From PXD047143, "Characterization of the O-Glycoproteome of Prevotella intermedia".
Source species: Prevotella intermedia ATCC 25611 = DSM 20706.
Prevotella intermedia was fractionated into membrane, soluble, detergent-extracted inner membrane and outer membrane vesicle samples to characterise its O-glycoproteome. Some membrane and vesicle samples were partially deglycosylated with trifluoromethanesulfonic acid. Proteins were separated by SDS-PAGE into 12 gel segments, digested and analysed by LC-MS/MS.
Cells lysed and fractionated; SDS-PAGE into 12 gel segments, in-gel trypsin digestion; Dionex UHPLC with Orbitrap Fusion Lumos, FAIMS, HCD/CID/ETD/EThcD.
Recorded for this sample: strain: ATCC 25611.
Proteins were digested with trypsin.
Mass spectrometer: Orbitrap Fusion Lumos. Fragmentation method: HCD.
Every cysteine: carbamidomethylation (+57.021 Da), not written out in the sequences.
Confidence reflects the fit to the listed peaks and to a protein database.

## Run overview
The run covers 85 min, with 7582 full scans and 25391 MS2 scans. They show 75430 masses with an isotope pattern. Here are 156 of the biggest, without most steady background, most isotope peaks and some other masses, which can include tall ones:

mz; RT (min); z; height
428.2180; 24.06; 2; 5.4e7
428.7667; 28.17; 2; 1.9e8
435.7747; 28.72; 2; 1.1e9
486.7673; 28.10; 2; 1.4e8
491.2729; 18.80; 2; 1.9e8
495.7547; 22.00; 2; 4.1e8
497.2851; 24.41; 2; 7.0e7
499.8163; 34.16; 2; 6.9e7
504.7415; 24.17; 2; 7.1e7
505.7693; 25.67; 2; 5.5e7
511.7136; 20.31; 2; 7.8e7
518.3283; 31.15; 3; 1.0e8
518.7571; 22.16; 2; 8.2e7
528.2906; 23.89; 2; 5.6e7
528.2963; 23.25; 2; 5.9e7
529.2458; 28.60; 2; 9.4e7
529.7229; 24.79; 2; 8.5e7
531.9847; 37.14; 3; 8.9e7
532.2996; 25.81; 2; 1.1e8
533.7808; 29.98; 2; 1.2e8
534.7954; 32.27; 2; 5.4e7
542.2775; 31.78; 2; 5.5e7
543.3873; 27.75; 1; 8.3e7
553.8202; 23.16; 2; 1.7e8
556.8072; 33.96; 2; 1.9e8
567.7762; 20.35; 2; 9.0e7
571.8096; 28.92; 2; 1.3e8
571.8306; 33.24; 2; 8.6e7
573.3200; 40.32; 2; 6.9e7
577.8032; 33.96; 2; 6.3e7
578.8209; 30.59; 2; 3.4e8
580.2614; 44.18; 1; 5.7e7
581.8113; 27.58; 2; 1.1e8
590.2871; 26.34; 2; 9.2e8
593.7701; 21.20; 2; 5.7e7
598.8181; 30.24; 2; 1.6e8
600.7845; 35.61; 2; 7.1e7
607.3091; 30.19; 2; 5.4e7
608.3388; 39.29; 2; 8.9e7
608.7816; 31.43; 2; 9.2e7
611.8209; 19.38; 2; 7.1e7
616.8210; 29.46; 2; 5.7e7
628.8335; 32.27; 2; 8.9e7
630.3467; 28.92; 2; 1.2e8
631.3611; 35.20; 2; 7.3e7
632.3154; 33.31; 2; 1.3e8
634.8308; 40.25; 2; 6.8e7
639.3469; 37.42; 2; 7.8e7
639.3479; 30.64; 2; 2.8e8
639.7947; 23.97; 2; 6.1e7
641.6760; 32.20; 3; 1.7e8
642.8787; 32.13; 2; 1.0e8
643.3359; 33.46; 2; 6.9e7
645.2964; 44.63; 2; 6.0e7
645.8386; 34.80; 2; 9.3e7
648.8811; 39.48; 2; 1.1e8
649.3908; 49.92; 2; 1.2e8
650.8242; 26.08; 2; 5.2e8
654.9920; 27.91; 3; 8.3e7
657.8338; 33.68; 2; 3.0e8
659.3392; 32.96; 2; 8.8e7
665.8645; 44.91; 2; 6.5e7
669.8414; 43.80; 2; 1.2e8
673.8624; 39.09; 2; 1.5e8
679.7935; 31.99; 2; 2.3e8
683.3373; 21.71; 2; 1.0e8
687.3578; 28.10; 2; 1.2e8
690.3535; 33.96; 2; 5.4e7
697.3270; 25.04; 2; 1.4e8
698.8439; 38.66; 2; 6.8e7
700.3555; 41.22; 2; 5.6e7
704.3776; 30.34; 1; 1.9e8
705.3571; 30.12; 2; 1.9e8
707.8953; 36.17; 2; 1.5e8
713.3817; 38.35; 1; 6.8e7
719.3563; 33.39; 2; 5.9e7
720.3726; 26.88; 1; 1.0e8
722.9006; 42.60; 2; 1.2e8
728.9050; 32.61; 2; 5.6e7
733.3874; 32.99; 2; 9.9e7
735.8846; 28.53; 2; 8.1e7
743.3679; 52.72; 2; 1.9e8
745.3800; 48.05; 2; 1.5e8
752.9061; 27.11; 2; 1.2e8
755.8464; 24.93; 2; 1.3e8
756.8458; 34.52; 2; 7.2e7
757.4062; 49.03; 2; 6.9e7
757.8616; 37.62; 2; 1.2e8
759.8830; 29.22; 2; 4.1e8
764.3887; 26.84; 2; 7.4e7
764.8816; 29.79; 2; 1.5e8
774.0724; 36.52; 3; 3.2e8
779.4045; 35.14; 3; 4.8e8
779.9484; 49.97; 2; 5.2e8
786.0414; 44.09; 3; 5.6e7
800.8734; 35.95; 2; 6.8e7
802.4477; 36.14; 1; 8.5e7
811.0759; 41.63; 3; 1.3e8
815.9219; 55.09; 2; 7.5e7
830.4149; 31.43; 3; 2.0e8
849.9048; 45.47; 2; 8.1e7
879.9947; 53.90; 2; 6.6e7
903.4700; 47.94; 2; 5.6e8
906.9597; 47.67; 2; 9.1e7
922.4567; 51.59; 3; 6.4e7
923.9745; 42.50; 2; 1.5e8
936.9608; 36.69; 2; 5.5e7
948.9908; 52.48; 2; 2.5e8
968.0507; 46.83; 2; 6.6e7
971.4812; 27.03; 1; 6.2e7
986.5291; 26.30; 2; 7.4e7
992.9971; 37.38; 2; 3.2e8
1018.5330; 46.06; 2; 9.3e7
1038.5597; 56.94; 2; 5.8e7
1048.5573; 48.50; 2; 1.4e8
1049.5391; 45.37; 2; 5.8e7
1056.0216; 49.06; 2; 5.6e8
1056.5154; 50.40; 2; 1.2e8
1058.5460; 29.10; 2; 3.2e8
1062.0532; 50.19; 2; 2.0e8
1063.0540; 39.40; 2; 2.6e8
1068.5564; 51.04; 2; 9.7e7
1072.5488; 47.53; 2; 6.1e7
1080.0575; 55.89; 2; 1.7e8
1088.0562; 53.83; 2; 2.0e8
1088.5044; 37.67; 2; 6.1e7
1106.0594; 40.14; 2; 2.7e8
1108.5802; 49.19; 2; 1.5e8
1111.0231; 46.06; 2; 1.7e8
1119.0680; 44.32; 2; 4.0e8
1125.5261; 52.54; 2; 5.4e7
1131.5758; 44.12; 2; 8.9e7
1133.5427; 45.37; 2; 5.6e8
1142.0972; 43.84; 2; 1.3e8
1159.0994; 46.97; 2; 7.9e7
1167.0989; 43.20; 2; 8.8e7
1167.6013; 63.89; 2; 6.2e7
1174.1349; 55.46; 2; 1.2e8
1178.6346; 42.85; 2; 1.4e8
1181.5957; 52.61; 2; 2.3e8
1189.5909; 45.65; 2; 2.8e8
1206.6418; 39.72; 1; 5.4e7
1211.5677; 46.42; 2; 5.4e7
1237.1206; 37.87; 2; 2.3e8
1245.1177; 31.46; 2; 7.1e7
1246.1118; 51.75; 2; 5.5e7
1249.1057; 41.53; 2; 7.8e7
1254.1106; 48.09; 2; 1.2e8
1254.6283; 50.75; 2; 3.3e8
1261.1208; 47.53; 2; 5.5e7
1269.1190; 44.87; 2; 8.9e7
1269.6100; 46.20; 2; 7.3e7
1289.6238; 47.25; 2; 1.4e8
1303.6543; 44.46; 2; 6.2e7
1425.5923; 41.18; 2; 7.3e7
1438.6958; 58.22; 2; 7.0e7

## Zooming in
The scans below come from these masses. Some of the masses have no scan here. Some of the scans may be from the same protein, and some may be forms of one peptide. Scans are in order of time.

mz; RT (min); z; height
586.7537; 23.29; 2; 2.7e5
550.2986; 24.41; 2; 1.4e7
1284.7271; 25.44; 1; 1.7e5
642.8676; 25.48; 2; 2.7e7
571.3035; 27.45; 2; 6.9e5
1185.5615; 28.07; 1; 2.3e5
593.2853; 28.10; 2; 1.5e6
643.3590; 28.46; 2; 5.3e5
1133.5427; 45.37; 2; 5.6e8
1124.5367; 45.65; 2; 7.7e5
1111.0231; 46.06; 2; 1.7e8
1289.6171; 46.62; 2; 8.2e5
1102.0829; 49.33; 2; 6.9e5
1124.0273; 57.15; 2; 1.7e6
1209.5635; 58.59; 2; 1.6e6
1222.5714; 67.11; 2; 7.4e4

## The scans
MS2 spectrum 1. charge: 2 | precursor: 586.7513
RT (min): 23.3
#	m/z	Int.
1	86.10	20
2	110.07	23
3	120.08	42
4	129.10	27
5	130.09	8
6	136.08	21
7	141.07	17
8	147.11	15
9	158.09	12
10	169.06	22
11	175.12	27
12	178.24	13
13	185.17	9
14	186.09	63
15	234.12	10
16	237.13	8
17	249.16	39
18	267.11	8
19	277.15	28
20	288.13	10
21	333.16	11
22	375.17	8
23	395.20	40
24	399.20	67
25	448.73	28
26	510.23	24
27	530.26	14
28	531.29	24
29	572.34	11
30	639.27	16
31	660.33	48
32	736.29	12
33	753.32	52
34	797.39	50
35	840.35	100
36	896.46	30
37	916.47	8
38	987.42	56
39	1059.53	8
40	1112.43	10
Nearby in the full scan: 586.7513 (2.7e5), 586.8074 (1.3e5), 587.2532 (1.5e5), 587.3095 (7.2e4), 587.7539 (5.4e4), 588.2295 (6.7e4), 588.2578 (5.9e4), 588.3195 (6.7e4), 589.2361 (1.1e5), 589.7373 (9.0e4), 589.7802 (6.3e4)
Peak assignments:
* 175.12 = y1 +R
* 395.20 = y3 +YG
* 510.23 = y4 +D
* 639.27 = y5 +E
* 753.32 = y6 +N
* 840.35 = y7 +S
* 987.42 = y8 +F
* 186.09 = b2 +AN
* 333.16 = b3 +F
* 736.29 = y6-NH3
* 169.06 = b2-NH3
* 158.09 = a2
* 120.08 = imm F
* 136.08 = imm Y
Best match: ANFSNEDYGR
Certainty: 99%
From: Hemin-binding protein (CTM50_00230, A0A2D3NA98)

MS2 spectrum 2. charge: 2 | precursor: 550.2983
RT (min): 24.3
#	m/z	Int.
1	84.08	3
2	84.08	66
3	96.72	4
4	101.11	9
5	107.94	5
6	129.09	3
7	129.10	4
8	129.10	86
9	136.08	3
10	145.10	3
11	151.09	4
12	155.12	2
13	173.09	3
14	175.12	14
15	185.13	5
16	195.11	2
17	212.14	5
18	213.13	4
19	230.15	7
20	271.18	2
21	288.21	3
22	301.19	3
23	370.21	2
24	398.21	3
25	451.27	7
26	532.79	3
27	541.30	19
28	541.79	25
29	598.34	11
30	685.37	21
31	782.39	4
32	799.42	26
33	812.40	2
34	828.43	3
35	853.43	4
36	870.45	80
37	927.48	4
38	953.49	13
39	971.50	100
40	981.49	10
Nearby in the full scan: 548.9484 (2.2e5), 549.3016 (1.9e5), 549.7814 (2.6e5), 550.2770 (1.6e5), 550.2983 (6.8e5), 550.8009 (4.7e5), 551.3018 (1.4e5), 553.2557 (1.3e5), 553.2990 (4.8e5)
Peak assignments:
* 175.12 = y1 +R
* 288.21 = y2 +L
* 451.27 = y3 +Y
* 598.34 = y4 +F
* 685.37 = y5 +S
* 799.42 = y6 +N
* 870.45 = y7 +A
* 971.50 = y8 +T
* 230.15 = b2 +KT
* 301.19 = b3 +A
* 812.40 = b7
* 271.18 = y2-NH3
* 782.39 = y6-NH3
* 853.43 = y7-NH3
* 953.49 = y8-H2O
* 212.14 = b2-H2O
* 213.13 = b2-NH3
* 398.21 = b4-NH3
* 101.11 = a1
* 541.30 = prec-H2O^2
* 541.79 = prec-NH3^2
* 145.10 = int TA-CO
* 173.09 = int TA
* 84.08 = imm K-NH3
* 136.08 = imm Y
Best match: KTANSFYLR
Certainty: 99%
From: Hemin-binding protein (CTM50_00230, A0A2D3NA98)

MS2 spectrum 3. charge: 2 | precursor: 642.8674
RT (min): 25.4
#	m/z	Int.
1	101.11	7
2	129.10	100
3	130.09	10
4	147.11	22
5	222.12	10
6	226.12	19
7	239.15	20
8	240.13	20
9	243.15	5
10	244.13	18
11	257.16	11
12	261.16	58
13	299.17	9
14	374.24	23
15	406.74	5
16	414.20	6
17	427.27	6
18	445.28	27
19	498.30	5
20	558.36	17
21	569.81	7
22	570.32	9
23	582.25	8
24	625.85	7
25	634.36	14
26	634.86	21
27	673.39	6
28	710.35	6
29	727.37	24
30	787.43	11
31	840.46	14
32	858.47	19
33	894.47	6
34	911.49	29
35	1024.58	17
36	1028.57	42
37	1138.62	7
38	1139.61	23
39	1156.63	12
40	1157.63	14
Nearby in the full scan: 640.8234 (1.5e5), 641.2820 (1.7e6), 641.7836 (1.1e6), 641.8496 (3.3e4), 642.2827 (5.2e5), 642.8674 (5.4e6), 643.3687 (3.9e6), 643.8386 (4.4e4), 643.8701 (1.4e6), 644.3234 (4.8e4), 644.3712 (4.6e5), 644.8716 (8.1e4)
Peak assignments:
* 147.11 = y1 +K
* 261.16 = y2 +N
* 374.24 = y3 +L
* 445.28 = y4 +A
* 558.36 = y5 +I
* 673.39 = y6 +D
* 787.43 = y7 +N
* 858.47 = y8 +A
* 1028.57 = y10 +GL
* 1156.63 = y11 +Q
* 257.16 = b2 +KQ
* 427.27 = b4 +GL
* 498.30 = b5 +A
* 727.37 = b7 +ND
* 840.46 = b8 +I
* 911.49 = b9 +A
* 1024.58 = b10 +L
* 1138.62 = b11 +N
* 569.81 = b11^2
* 129.10 = y1-H2O
* 130.09 = y1-NH3
* 243.15 = y2-H2O
* 244.13 = y2-NH3
* 1139.61 = y11-NH3
* 239.15 = b2-H2O
* 240.13 = b2-NH3
* 710.35 = b7-NH3
* 894.47 = b9-NH3
* 101.11 = a1
* 634.36 = prec-NH3^2
* 299.17 = int QGL
* 414.20 = int LAND
* 570.32 = b11^2 iso1
* 634.86 = prec-NH3^2 iso1
* 1157.63 = y11 iso1
Best match: KQGLANDIALNK
Certainty: 99%
From: Hemin-binding protein (CTM50_00230, A0A2D3NA98)

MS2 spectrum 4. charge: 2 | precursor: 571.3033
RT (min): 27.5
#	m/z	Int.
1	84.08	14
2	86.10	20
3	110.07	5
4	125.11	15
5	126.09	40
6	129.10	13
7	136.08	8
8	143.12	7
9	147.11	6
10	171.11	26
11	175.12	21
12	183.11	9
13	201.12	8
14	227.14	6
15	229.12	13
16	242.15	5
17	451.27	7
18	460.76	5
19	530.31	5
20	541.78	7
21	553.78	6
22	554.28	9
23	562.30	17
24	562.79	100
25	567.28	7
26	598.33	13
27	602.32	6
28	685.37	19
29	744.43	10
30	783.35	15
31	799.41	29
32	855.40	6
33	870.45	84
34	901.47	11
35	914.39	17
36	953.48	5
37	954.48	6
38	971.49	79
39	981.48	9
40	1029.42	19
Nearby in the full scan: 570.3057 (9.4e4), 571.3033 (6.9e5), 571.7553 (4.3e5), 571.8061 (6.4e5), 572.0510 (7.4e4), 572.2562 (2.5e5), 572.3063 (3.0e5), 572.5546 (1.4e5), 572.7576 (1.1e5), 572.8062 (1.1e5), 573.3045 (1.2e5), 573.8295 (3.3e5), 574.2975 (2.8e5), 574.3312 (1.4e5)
Relative to scan 2, the neutral mass is about 42.01 Da heavier. The peaks in common include scan 2's y1, y3, y4, y5, y6, y7 and y8.
Peak assignments:
* 175.12 = y1 +R
* 451.27 = y3 +YL
* 598.33 = y4 +F
* 685.37 = y5 +S
* 799.41 = y6 +N
* 870.45 = y7 +A
* 971.49 = y8 +T
* 171.11 = b1 +[Acetyl]-K
* 953.48 = y8-H2O
* 143.12 = a1
* 562.30 = prec-H2O^2
* 562.79 = prec-NH3^2
* 84.08 = imm K-NH3
* 86.10 = imm L/I
* 136.08 = imm Y
Best match: [Acetyl]-KTANSFYLR
Certainty: 85%
Competing matches: something unlisted, 15%
From: Hemin-binding protein (CTM50_00230, A0A2D3NA98)

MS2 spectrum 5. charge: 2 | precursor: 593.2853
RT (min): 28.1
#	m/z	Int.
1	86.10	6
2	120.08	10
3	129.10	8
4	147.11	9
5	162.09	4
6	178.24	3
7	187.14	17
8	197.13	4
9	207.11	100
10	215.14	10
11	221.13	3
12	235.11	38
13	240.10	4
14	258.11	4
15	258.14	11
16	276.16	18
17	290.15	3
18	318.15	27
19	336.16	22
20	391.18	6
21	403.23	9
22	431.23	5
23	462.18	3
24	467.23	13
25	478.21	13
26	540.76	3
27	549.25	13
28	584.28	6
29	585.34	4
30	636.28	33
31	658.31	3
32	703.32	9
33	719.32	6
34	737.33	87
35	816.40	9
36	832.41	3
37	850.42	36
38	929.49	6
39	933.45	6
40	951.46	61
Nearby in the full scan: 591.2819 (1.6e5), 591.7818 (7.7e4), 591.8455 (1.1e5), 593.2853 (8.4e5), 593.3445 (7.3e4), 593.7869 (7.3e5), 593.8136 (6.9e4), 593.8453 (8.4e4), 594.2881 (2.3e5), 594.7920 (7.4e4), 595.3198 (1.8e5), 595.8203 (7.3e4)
Peak assignments:
* 147.11 = y1 +K
* 276.16 = y2 +E
* 391.18 = y3 +D
* 478.21 = y4 +S
* 549.25 = y5 +A
* 636.28 = y6 +S
* 737.33 = y7 +T
* 850.42 = y8 +L
* 951.46 = y9 +T
* 235.11 = b2 +SF
* 336.16 = b3 +T
* 129.10 = y1-H2O
* 258.14 = y2-H2O
* 719.32 = y7-H2O
* 832.41 = y8-H2O
* 933.45 = y9-H2O
* 467.23 = y9-H2O^2
* 540.76 = y10-H2O^2
* 318.15 = b3-H2O
* 431.23 = b4-H2O
* 207.11 = a2
* 584.28 = prec-H2O^2
* 187.14 = int TL-CO
* 197.13 = int TL-H2O
* 215.14 = int TL
* 86.10 = imm L/I
* 120.08 = imm F
Best match: SFTLTSASDEK
Certainty: 99%
From: Hemin-binding protein (CTM50_00230, A0A2D3NA98)

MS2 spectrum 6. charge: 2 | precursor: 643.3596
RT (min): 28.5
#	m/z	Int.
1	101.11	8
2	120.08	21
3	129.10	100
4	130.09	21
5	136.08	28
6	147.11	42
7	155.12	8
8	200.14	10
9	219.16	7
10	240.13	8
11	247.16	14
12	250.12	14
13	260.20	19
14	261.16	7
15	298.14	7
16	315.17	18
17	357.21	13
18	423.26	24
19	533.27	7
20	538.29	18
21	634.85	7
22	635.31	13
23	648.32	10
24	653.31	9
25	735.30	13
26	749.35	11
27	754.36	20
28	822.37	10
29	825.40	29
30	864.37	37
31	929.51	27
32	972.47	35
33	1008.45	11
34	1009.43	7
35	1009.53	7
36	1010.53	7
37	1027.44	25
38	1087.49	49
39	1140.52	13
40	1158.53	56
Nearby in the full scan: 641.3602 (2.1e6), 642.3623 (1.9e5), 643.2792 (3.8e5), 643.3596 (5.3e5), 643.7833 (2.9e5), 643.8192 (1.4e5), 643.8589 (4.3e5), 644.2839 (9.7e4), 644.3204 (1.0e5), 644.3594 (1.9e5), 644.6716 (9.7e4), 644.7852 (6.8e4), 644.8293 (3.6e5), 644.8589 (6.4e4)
Peak assignments:
* 147.11 = y1 +K
* 261.16 = y2 +N
* 315.17 = b3 +KQ[Deamidated]G
* 129.10 = y1-H2O
* 130.09 = y1-NH3
* 357.21 = y3-NH3
* 240.13 = b2-H2O
* 298.14 = b3-NH3
* 101.11 = a1
* 634.85 = prec-NH3^2
Best match: KQ[Deamidated]GLANDIALNK
Certainty: 60%
Competing matches: something unlisted, 40%
From: Hemin-binding protein (CTM50_00230, A0A2D3NA98), if the peptide is right

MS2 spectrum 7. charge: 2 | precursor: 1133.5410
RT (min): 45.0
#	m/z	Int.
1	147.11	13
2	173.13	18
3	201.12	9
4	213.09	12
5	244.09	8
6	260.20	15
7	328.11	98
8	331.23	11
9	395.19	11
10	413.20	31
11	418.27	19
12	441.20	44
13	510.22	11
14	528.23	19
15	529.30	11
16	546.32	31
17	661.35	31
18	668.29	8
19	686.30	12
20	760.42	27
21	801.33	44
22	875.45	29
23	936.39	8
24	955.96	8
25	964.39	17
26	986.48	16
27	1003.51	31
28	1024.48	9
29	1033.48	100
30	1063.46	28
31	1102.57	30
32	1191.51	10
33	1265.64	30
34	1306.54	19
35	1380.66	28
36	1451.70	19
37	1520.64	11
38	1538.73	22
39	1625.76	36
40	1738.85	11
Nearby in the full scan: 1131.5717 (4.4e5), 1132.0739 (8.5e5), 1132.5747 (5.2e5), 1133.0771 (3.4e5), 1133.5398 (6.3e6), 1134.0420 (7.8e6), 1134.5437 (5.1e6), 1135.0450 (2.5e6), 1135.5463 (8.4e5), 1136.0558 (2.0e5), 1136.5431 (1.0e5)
Peak assignments:
* 147.11 = y1 +K
* 260.20 = y2 +L
* 331.23 = y3 +A
* 418.27 = y4 +S
* 546.32 = y5 +Q
* 661.35 = y6 +D
* 760.42 = y7 +V
* 875.45 = y8 +D
* 1003.51 = y9 +Q
* 1102.57 = y10 +V
* 1265.64 = y11 +Y
* 1380.66 = y12 +D
* 1451.70 = y13 +A
* 1538.73 = y14 +S
* 1625.76 = y15 +S
* 1738.85 = y16 +I
* 1033.48 = y19^2 +PDD
* 201.12 = b2 +SL
* 413.20 = b4 +PD
* 528.23 = b5 +D
* 529.30 = y5-NH3
* 986.48 = y9-NH3
* 1024.48 = y19-H2O^2
* 395.19 = b4-H2O
* 510.22 = b5-H2O
* 173.13 = a2
* 213.09 = int PD
* 244.09 = int QD
* 328.11 = int PDD
* 441.20 = int LPDD
Best match: SLPDDISSADYVQDVDQSALK
Certainty: 99%
From: Hemin-binding protein (CTM50_00230, A0A2D3NA98)

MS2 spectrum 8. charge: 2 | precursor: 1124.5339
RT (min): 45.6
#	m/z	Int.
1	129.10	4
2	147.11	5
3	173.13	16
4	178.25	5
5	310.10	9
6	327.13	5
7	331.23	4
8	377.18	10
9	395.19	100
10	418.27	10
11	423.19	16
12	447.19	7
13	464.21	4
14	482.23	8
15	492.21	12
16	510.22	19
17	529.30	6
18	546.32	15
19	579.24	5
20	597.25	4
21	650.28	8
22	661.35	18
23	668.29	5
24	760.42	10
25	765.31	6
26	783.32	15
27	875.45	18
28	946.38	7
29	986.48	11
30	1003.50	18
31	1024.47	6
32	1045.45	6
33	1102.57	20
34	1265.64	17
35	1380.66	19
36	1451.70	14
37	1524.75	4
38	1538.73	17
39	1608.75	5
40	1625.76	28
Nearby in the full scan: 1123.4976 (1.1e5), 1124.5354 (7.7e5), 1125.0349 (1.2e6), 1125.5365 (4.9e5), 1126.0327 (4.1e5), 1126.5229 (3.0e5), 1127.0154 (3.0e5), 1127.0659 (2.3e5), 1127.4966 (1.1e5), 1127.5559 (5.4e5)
Relative to scan 7, this peptide measures about 18.01 Da lighter. The peaks in common include that scan's y8, y9, y10, y11, y12, y13, y14 and y15. Moved by the same mass, divided by the ion's charge: that scan's b4 to 395.19, b5 to 510.22, y19^2 to 1024.47.
Peak assignments:
* 147.11 = y1 +K
* 331.23 = y3 +AL
* 418.27 = y4 +S
* 546.32 = y5 +Q
* 661.35 = y6 +D
* 760.42 = y7 +V
* 875.45 = y8 +D
* 1003.50 = y9 +Q
* 1102.57 = y10 +V
* 1265.64 = y11 +Y
* 1380.66 = y12 +D
* 1451.70 = y13 +A
* 1538.73 = y14 +S
* 1625.76 = y15 +S
* 1024.47 = y19^2
* 395.19 = b4
* 510.22 = b5 +D
* 129.10 = y1-H2O
* 529.30 = y5-NH3
* 986.48 = y9-NH3
* 1608.75 = y15-NH3
* 377.18 = b4-H2O
* 492.21 = b5-H2O
* 173.13 = a2
* 482.23 = a5
* 310.10 = int PD[Dehydrated]D
* 423.19 = int LPD[Dehydrated]D
* 597.25 = int PD[Dehydrated]DISS
Best match: SLPD[Dehydrated]DISSADYVQDVDQSALK
Certainty: 80%
Competing matches: SLPDD[Dehydrated]ISSADYVQDVDQSALK, 10%; something unlisted, 10%
From: Hemin-binding protein (CTM50_00230, A0A2D3NA98)

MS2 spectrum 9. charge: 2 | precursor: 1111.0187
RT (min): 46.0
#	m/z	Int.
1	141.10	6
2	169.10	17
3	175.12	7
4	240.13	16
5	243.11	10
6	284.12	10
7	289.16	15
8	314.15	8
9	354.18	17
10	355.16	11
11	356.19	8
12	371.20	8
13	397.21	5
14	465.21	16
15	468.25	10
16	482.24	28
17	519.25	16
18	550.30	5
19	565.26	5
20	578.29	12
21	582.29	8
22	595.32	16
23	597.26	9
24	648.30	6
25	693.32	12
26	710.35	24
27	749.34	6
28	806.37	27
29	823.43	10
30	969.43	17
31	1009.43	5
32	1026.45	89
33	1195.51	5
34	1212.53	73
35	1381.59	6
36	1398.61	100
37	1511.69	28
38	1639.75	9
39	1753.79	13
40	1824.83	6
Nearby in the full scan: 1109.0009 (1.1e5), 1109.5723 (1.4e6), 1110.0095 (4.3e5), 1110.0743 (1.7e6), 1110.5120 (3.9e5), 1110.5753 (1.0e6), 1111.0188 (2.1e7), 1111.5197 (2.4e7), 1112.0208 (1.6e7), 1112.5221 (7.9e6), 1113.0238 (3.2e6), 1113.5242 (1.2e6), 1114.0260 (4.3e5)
Peak assignments:
* 175.12 = y1 +R
* 289.16 = y2 +N
* 519.25 = y4 +TE
* 648.30 = y5 +E
* 749.34 = y6 +T
* 806.37 = y7 +G
* 969.43 = y8 +Y
* 1026.45 = y9 +G
* 1212.53 = y10 +W
* 1398.61 = y11 +W
* 1511.69 = y12 +I
* 1639.75 = y13 +Q
* 1753.79 = y14 +N
* 1824.83 = y15 +A
* 397.21 = b4
* 468.25 = b5 +A
* 582.29 = b6 +N
* 710.35 = b7 +Q
* 823.43 = b8 +I
* 1009.43 = y9-NH3
* 1195.51 = y10-NH3
* 1381.59 = y11-NH3
* 565.26 = b6-NH3
* 693.32 = b7-NH3
* 141.10 = int PA-CO
* 169.10 = int PA
* 240.13 = int PAA
* 243.11 = int NQ
* 284.12 = int DPA
* 314.15 = int ANQ
* 354.18 = int PAAN
* 355.16 = int DPAA
* 356.19 = int NQI
* 482.24 = int PAANQ
* 595.32 = int PAANQI
Best match: IDPAANQIWWGYGTETENR
Certainty: 99%
From: Hemin-binding protein (CTM50_00230, A0A2D3NA98)

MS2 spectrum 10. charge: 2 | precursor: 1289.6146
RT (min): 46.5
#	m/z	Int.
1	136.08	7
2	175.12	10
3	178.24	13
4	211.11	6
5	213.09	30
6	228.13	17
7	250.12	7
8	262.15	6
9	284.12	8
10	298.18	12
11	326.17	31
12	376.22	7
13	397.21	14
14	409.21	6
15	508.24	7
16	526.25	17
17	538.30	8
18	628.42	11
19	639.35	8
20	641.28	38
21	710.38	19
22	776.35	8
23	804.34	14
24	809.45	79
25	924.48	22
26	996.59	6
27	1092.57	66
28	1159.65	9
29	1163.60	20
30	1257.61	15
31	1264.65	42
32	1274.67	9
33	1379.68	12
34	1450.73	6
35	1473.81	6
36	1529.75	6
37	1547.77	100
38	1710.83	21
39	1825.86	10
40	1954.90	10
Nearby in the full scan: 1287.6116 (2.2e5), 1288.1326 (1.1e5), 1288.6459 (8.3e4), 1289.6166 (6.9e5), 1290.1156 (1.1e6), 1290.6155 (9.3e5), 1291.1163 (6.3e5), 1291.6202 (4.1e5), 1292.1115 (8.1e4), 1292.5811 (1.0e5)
Peak assignments:
* 175.12 = y1 +R
* 262.15 = y2 +S
* 538.30 = y4 +YI
* 639.35 = y5 +T
* 710.38 = y6 +A
* 809.45 = y7 +V
* 924.48 = y8 +D
* 1092.57 = y10 +PA
* 1163.60 = y11 +A
* 1264.65 = y12 +T
* 1379.68 = y13 +D
* 1450.73 = y14 +A
* 1547.77 = y15 +P
* 1710.83 = y16 +Y
* 1825.86 = y17 +D
* 1954.90 = y18 +E
* 228.13 = b2 +VQ
* 1529.75 = y15-H2O
* 211.11 = b2-NH3
* 213.09 = int PD
* 284.12 = int PAD
* 326.17 = int PDI
* 397.21 = int PDIA
* 526.25 = int PDIAE
* 641.28 = int PDIAED
* 136.08 = imm Y
Best match: VQPDIAEDYPADTAPADVATYISR
Certainty: 75%
Competing matches: something unlisted, 25%

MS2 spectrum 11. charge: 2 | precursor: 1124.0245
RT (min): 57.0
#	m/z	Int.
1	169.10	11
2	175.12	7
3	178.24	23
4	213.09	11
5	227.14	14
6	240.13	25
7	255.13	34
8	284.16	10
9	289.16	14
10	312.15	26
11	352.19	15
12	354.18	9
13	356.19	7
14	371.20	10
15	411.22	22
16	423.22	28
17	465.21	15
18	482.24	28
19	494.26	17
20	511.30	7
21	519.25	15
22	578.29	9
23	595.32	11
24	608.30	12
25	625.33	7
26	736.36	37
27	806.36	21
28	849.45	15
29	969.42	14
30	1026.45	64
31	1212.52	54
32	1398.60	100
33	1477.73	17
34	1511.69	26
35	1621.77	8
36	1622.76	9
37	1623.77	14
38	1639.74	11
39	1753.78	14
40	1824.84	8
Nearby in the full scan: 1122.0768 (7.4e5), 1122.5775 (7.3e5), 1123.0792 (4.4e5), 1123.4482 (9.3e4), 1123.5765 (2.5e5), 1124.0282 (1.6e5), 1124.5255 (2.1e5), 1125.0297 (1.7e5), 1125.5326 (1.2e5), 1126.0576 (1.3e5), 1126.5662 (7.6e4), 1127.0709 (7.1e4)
Compared with scan 9, this peptide measures about 26.01 Da heavier. Shared peaks include that scan's y8, y9, y10, y11, y12, y13, y14 and y15. Shifted by that mass: scan 9's b4 to 423.22, b5 to 494.26, b6 to 608.30, b7 to 736.36, b8 to 849.45.
Peak assignments:
* 175.12 = y1 +R
* 289.16 = y2 +N
* 519.25 = y4 +TE
* 806.36 = y7 +GTE
* 969.42 = y8 +Y
* 1026.45 = y9 +G
* 1212.52 = y10 +W
* 1398.60 = y11 +W
* 1511.69 = y12 +I
* 1639.74 = y13 +Q
* 1753.78 = y14 +N
* 1824.84 = y15 +A
* 255.13 = b2 +[Delta:H(2)C(2)]-ID
* 352.19 = b3 +P
* 423.22 = b4 +A
* 494.26 = b5 +A
* 608.30 = b6 +N
* 736.36 = b7 +Q
* 849.45 = b8 +I
* 227.14 = a2
* 169.10 = int PA
* 213.09 = int DP
* 240.13 = int PAA
* 354.18 = int PAAN
* 356.19 = int NQI
* 482.24 = int PAANQ
* 595.32 = int PAANQI
Best match: [Delta:H(2)C(2)]-IDPAANQIWWGYGTETENR
Certainty: 90%
From: Hemin-binding protein (CTM50_00230, A0A2D3NA98)

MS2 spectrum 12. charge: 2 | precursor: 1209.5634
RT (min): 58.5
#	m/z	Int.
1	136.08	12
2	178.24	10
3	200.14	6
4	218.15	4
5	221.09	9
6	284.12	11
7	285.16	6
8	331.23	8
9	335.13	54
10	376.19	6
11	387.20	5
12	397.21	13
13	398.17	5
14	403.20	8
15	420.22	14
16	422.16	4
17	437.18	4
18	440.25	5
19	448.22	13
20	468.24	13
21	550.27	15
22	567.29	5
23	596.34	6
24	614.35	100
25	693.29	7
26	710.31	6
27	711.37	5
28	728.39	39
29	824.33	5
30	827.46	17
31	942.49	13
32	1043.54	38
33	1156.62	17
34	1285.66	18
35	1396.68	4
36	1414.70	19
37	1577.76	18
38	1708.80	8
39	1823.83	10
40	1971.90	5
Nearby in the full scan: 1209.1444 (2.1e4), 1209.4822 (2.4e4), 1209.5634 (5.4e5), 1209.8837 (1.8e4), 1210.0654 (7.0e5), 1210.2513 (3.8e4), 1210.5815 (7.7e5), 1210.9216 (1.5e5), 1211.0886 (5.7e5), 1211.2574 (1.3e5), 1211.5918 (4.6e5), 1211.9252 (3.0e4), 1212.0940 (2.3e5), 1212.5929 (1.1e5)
Peak assignments:
* 218.15 = y2 +AK
* 331.23 = y3 +L
* 614.35 = y6 +PGE
* 728.39 = y7 +N
* 827.46 = y8 +V
* 942.49 = y9 +D
* 1043.54 = y10 +T
* 1156.62 = y11 +I
* 1285.66 = y12 +E
* 1414.70 = y13 +E
* 1577.76 = y14 +Y
* 1708.80 = y15 +M
* 1823.83 = y16 +D
* 221.09 = b2 +YG
* 335.13 = b3 +N
* 448.22 = b4 +L
* 710.31 = b6 +FD
* 200.14 = y2-H2O
* 596.34 = y6-H2O
* 711.37 = y7-NH3
* 693.29 = b6-NH3
* 824.33 = b7-NH3
* 420.22 = a4
* 284.12 = int PGE
* 285.16 = int GNL
* 376.19 = int LFD
* 397.21 = int PGEL
* 398.17 = int NPGE
* 422.16 = int YEE
* 468.24 = int PGELA
* 136.08 = imm Y
Best match: YGNLFDMYEEITDVNPGELAK
Certainty: 99%
From: succinate dehydrogenase (sdhA, A0A0S3UKA6)

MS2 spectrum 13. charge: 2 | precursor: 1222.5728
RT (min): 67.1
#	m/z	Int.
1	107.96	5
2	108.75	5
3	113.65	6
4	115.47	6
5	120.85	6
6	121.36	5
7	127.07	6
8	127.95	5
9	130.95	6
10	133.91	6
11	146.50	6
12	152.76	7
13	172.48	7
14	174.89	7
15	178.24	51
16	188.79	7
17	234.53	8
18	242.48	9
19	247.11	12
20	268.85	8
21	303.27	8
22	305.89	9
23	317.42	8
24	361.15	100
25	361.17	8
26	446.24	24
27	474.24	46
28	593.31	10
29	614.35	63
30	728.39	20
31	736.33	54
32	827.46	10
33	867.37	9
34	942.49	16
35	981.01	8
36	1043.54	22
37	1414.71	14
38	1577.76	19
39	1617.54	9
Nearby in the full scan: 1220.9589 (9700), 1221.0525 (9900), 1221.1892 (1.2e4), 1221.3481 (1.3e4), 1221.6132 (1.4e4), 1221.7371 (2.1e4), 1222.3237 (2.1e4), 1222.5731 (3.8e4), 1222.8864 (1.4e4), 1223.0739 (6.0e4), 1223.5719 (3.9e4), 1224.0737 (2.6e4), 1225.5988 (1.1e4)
Against scan 12, this peptide measures about 26.02 Da heavier. The peaks in common include scan 12's y6, y7, y8, y9, y10, y13 and y14. Moved by the same mass: scan 12's b2 to 247.11, b3 to 361.15, b4 to 474.24, b6 to 736.33.
Peak assignments:
* 614.35 = y6
* 728.39 = y7 +N
* 827.46 = y8 +V
* 942.49 = y9 +D
* 1043.54 = y10 +T
* 1414.71 = y13 +EEI
* 1577.76 = y14 +Y
* 247.11 = b2 +[Delta:H(2)C(2)]-YG
* 361.15 = b3 +N
* 474.24 = b4 +L
* 736.33 = b6 +FD
* 867.37 = b7 +M
* 446.24 = a4
Best match: [Delta:H(2)C(2)]-YGNLFDMYEEITDVNPGELAK
Certainty: 90%
From: succinate dehydrogenase (sdhA, A0A0S3UKA6)

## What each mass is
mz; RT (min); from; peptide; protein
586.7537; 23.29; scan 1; ANFSNEDYGR; Hemin-binding protein (A0A2D3NA98)
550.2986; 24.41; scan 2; KTANSFYLR; Hemin-binding protein (A0A2D3NA98)
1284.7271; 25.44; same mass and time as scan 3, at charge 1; KQGLANDIALNK; Hemin-binding protein (A0A2D3NA98)
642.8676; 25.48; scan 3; KQGLANDIALNK; Hemin-binding protein (A0A2D3NA98)
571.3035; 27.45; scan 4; [Acetyl]-KTANSFYLR; Hemin-binding protein (A0A2D3NA98)
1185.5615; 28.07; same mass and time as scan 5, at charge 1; SFTLTSASDEK; Hemin-binding protein (A0A2D3NA98)
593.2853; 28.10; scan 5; SFTLTSASDEK; Hemin-binding protein (A0A2D3NA98)
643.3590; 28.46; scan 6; KQ[Deamidated]GLANDIALNK (uncertain); Hemin-binding protein (A0A2D3NA98), if the peptide is right
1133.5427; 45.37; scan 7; SLPDDISSADYVQDVDQSALK; Hemin-binding protein (A0A2D3NA98)
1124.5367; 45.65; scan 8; SLPD[Dehydrated]DISSADYVQDVDQSALK (site uncertain); Hemin-binding protein (A0A2D3NA98)
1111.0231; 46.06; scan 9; IDPAANQIWWGYGTETENR; Hemin-binding protein (A0A2D3NA98)
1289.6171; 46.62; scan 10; VQPDIAEDYPADTAPADVATYISR (uncertain); -
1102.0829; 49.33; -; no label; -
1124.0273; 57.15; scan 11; [Delta:H(2)C(2)]-IDPAANQIWWGYGTETENR; Hemin-binding protein (A0A2D3NA98)
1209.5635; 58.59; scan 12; YGNLFDMYEEITDVNPGELAK; sdhA
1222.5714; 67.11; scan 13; [Delta:H(2)C(2)]-YGNLFDMYEEITDVNPGELAK; sdhA

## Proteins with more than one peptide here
- Scans 1, 2, 3, 4, 5, 7, 8, 9 and 11: 6 peptides of Hemin-binding protein (CTM50_00230, A0A2D3NA98). These scans cover residues 48-66, 118-138, 146-157, 171-181, 193-201 and 210-219 of its 654 residues. Scan 6 may belong here too.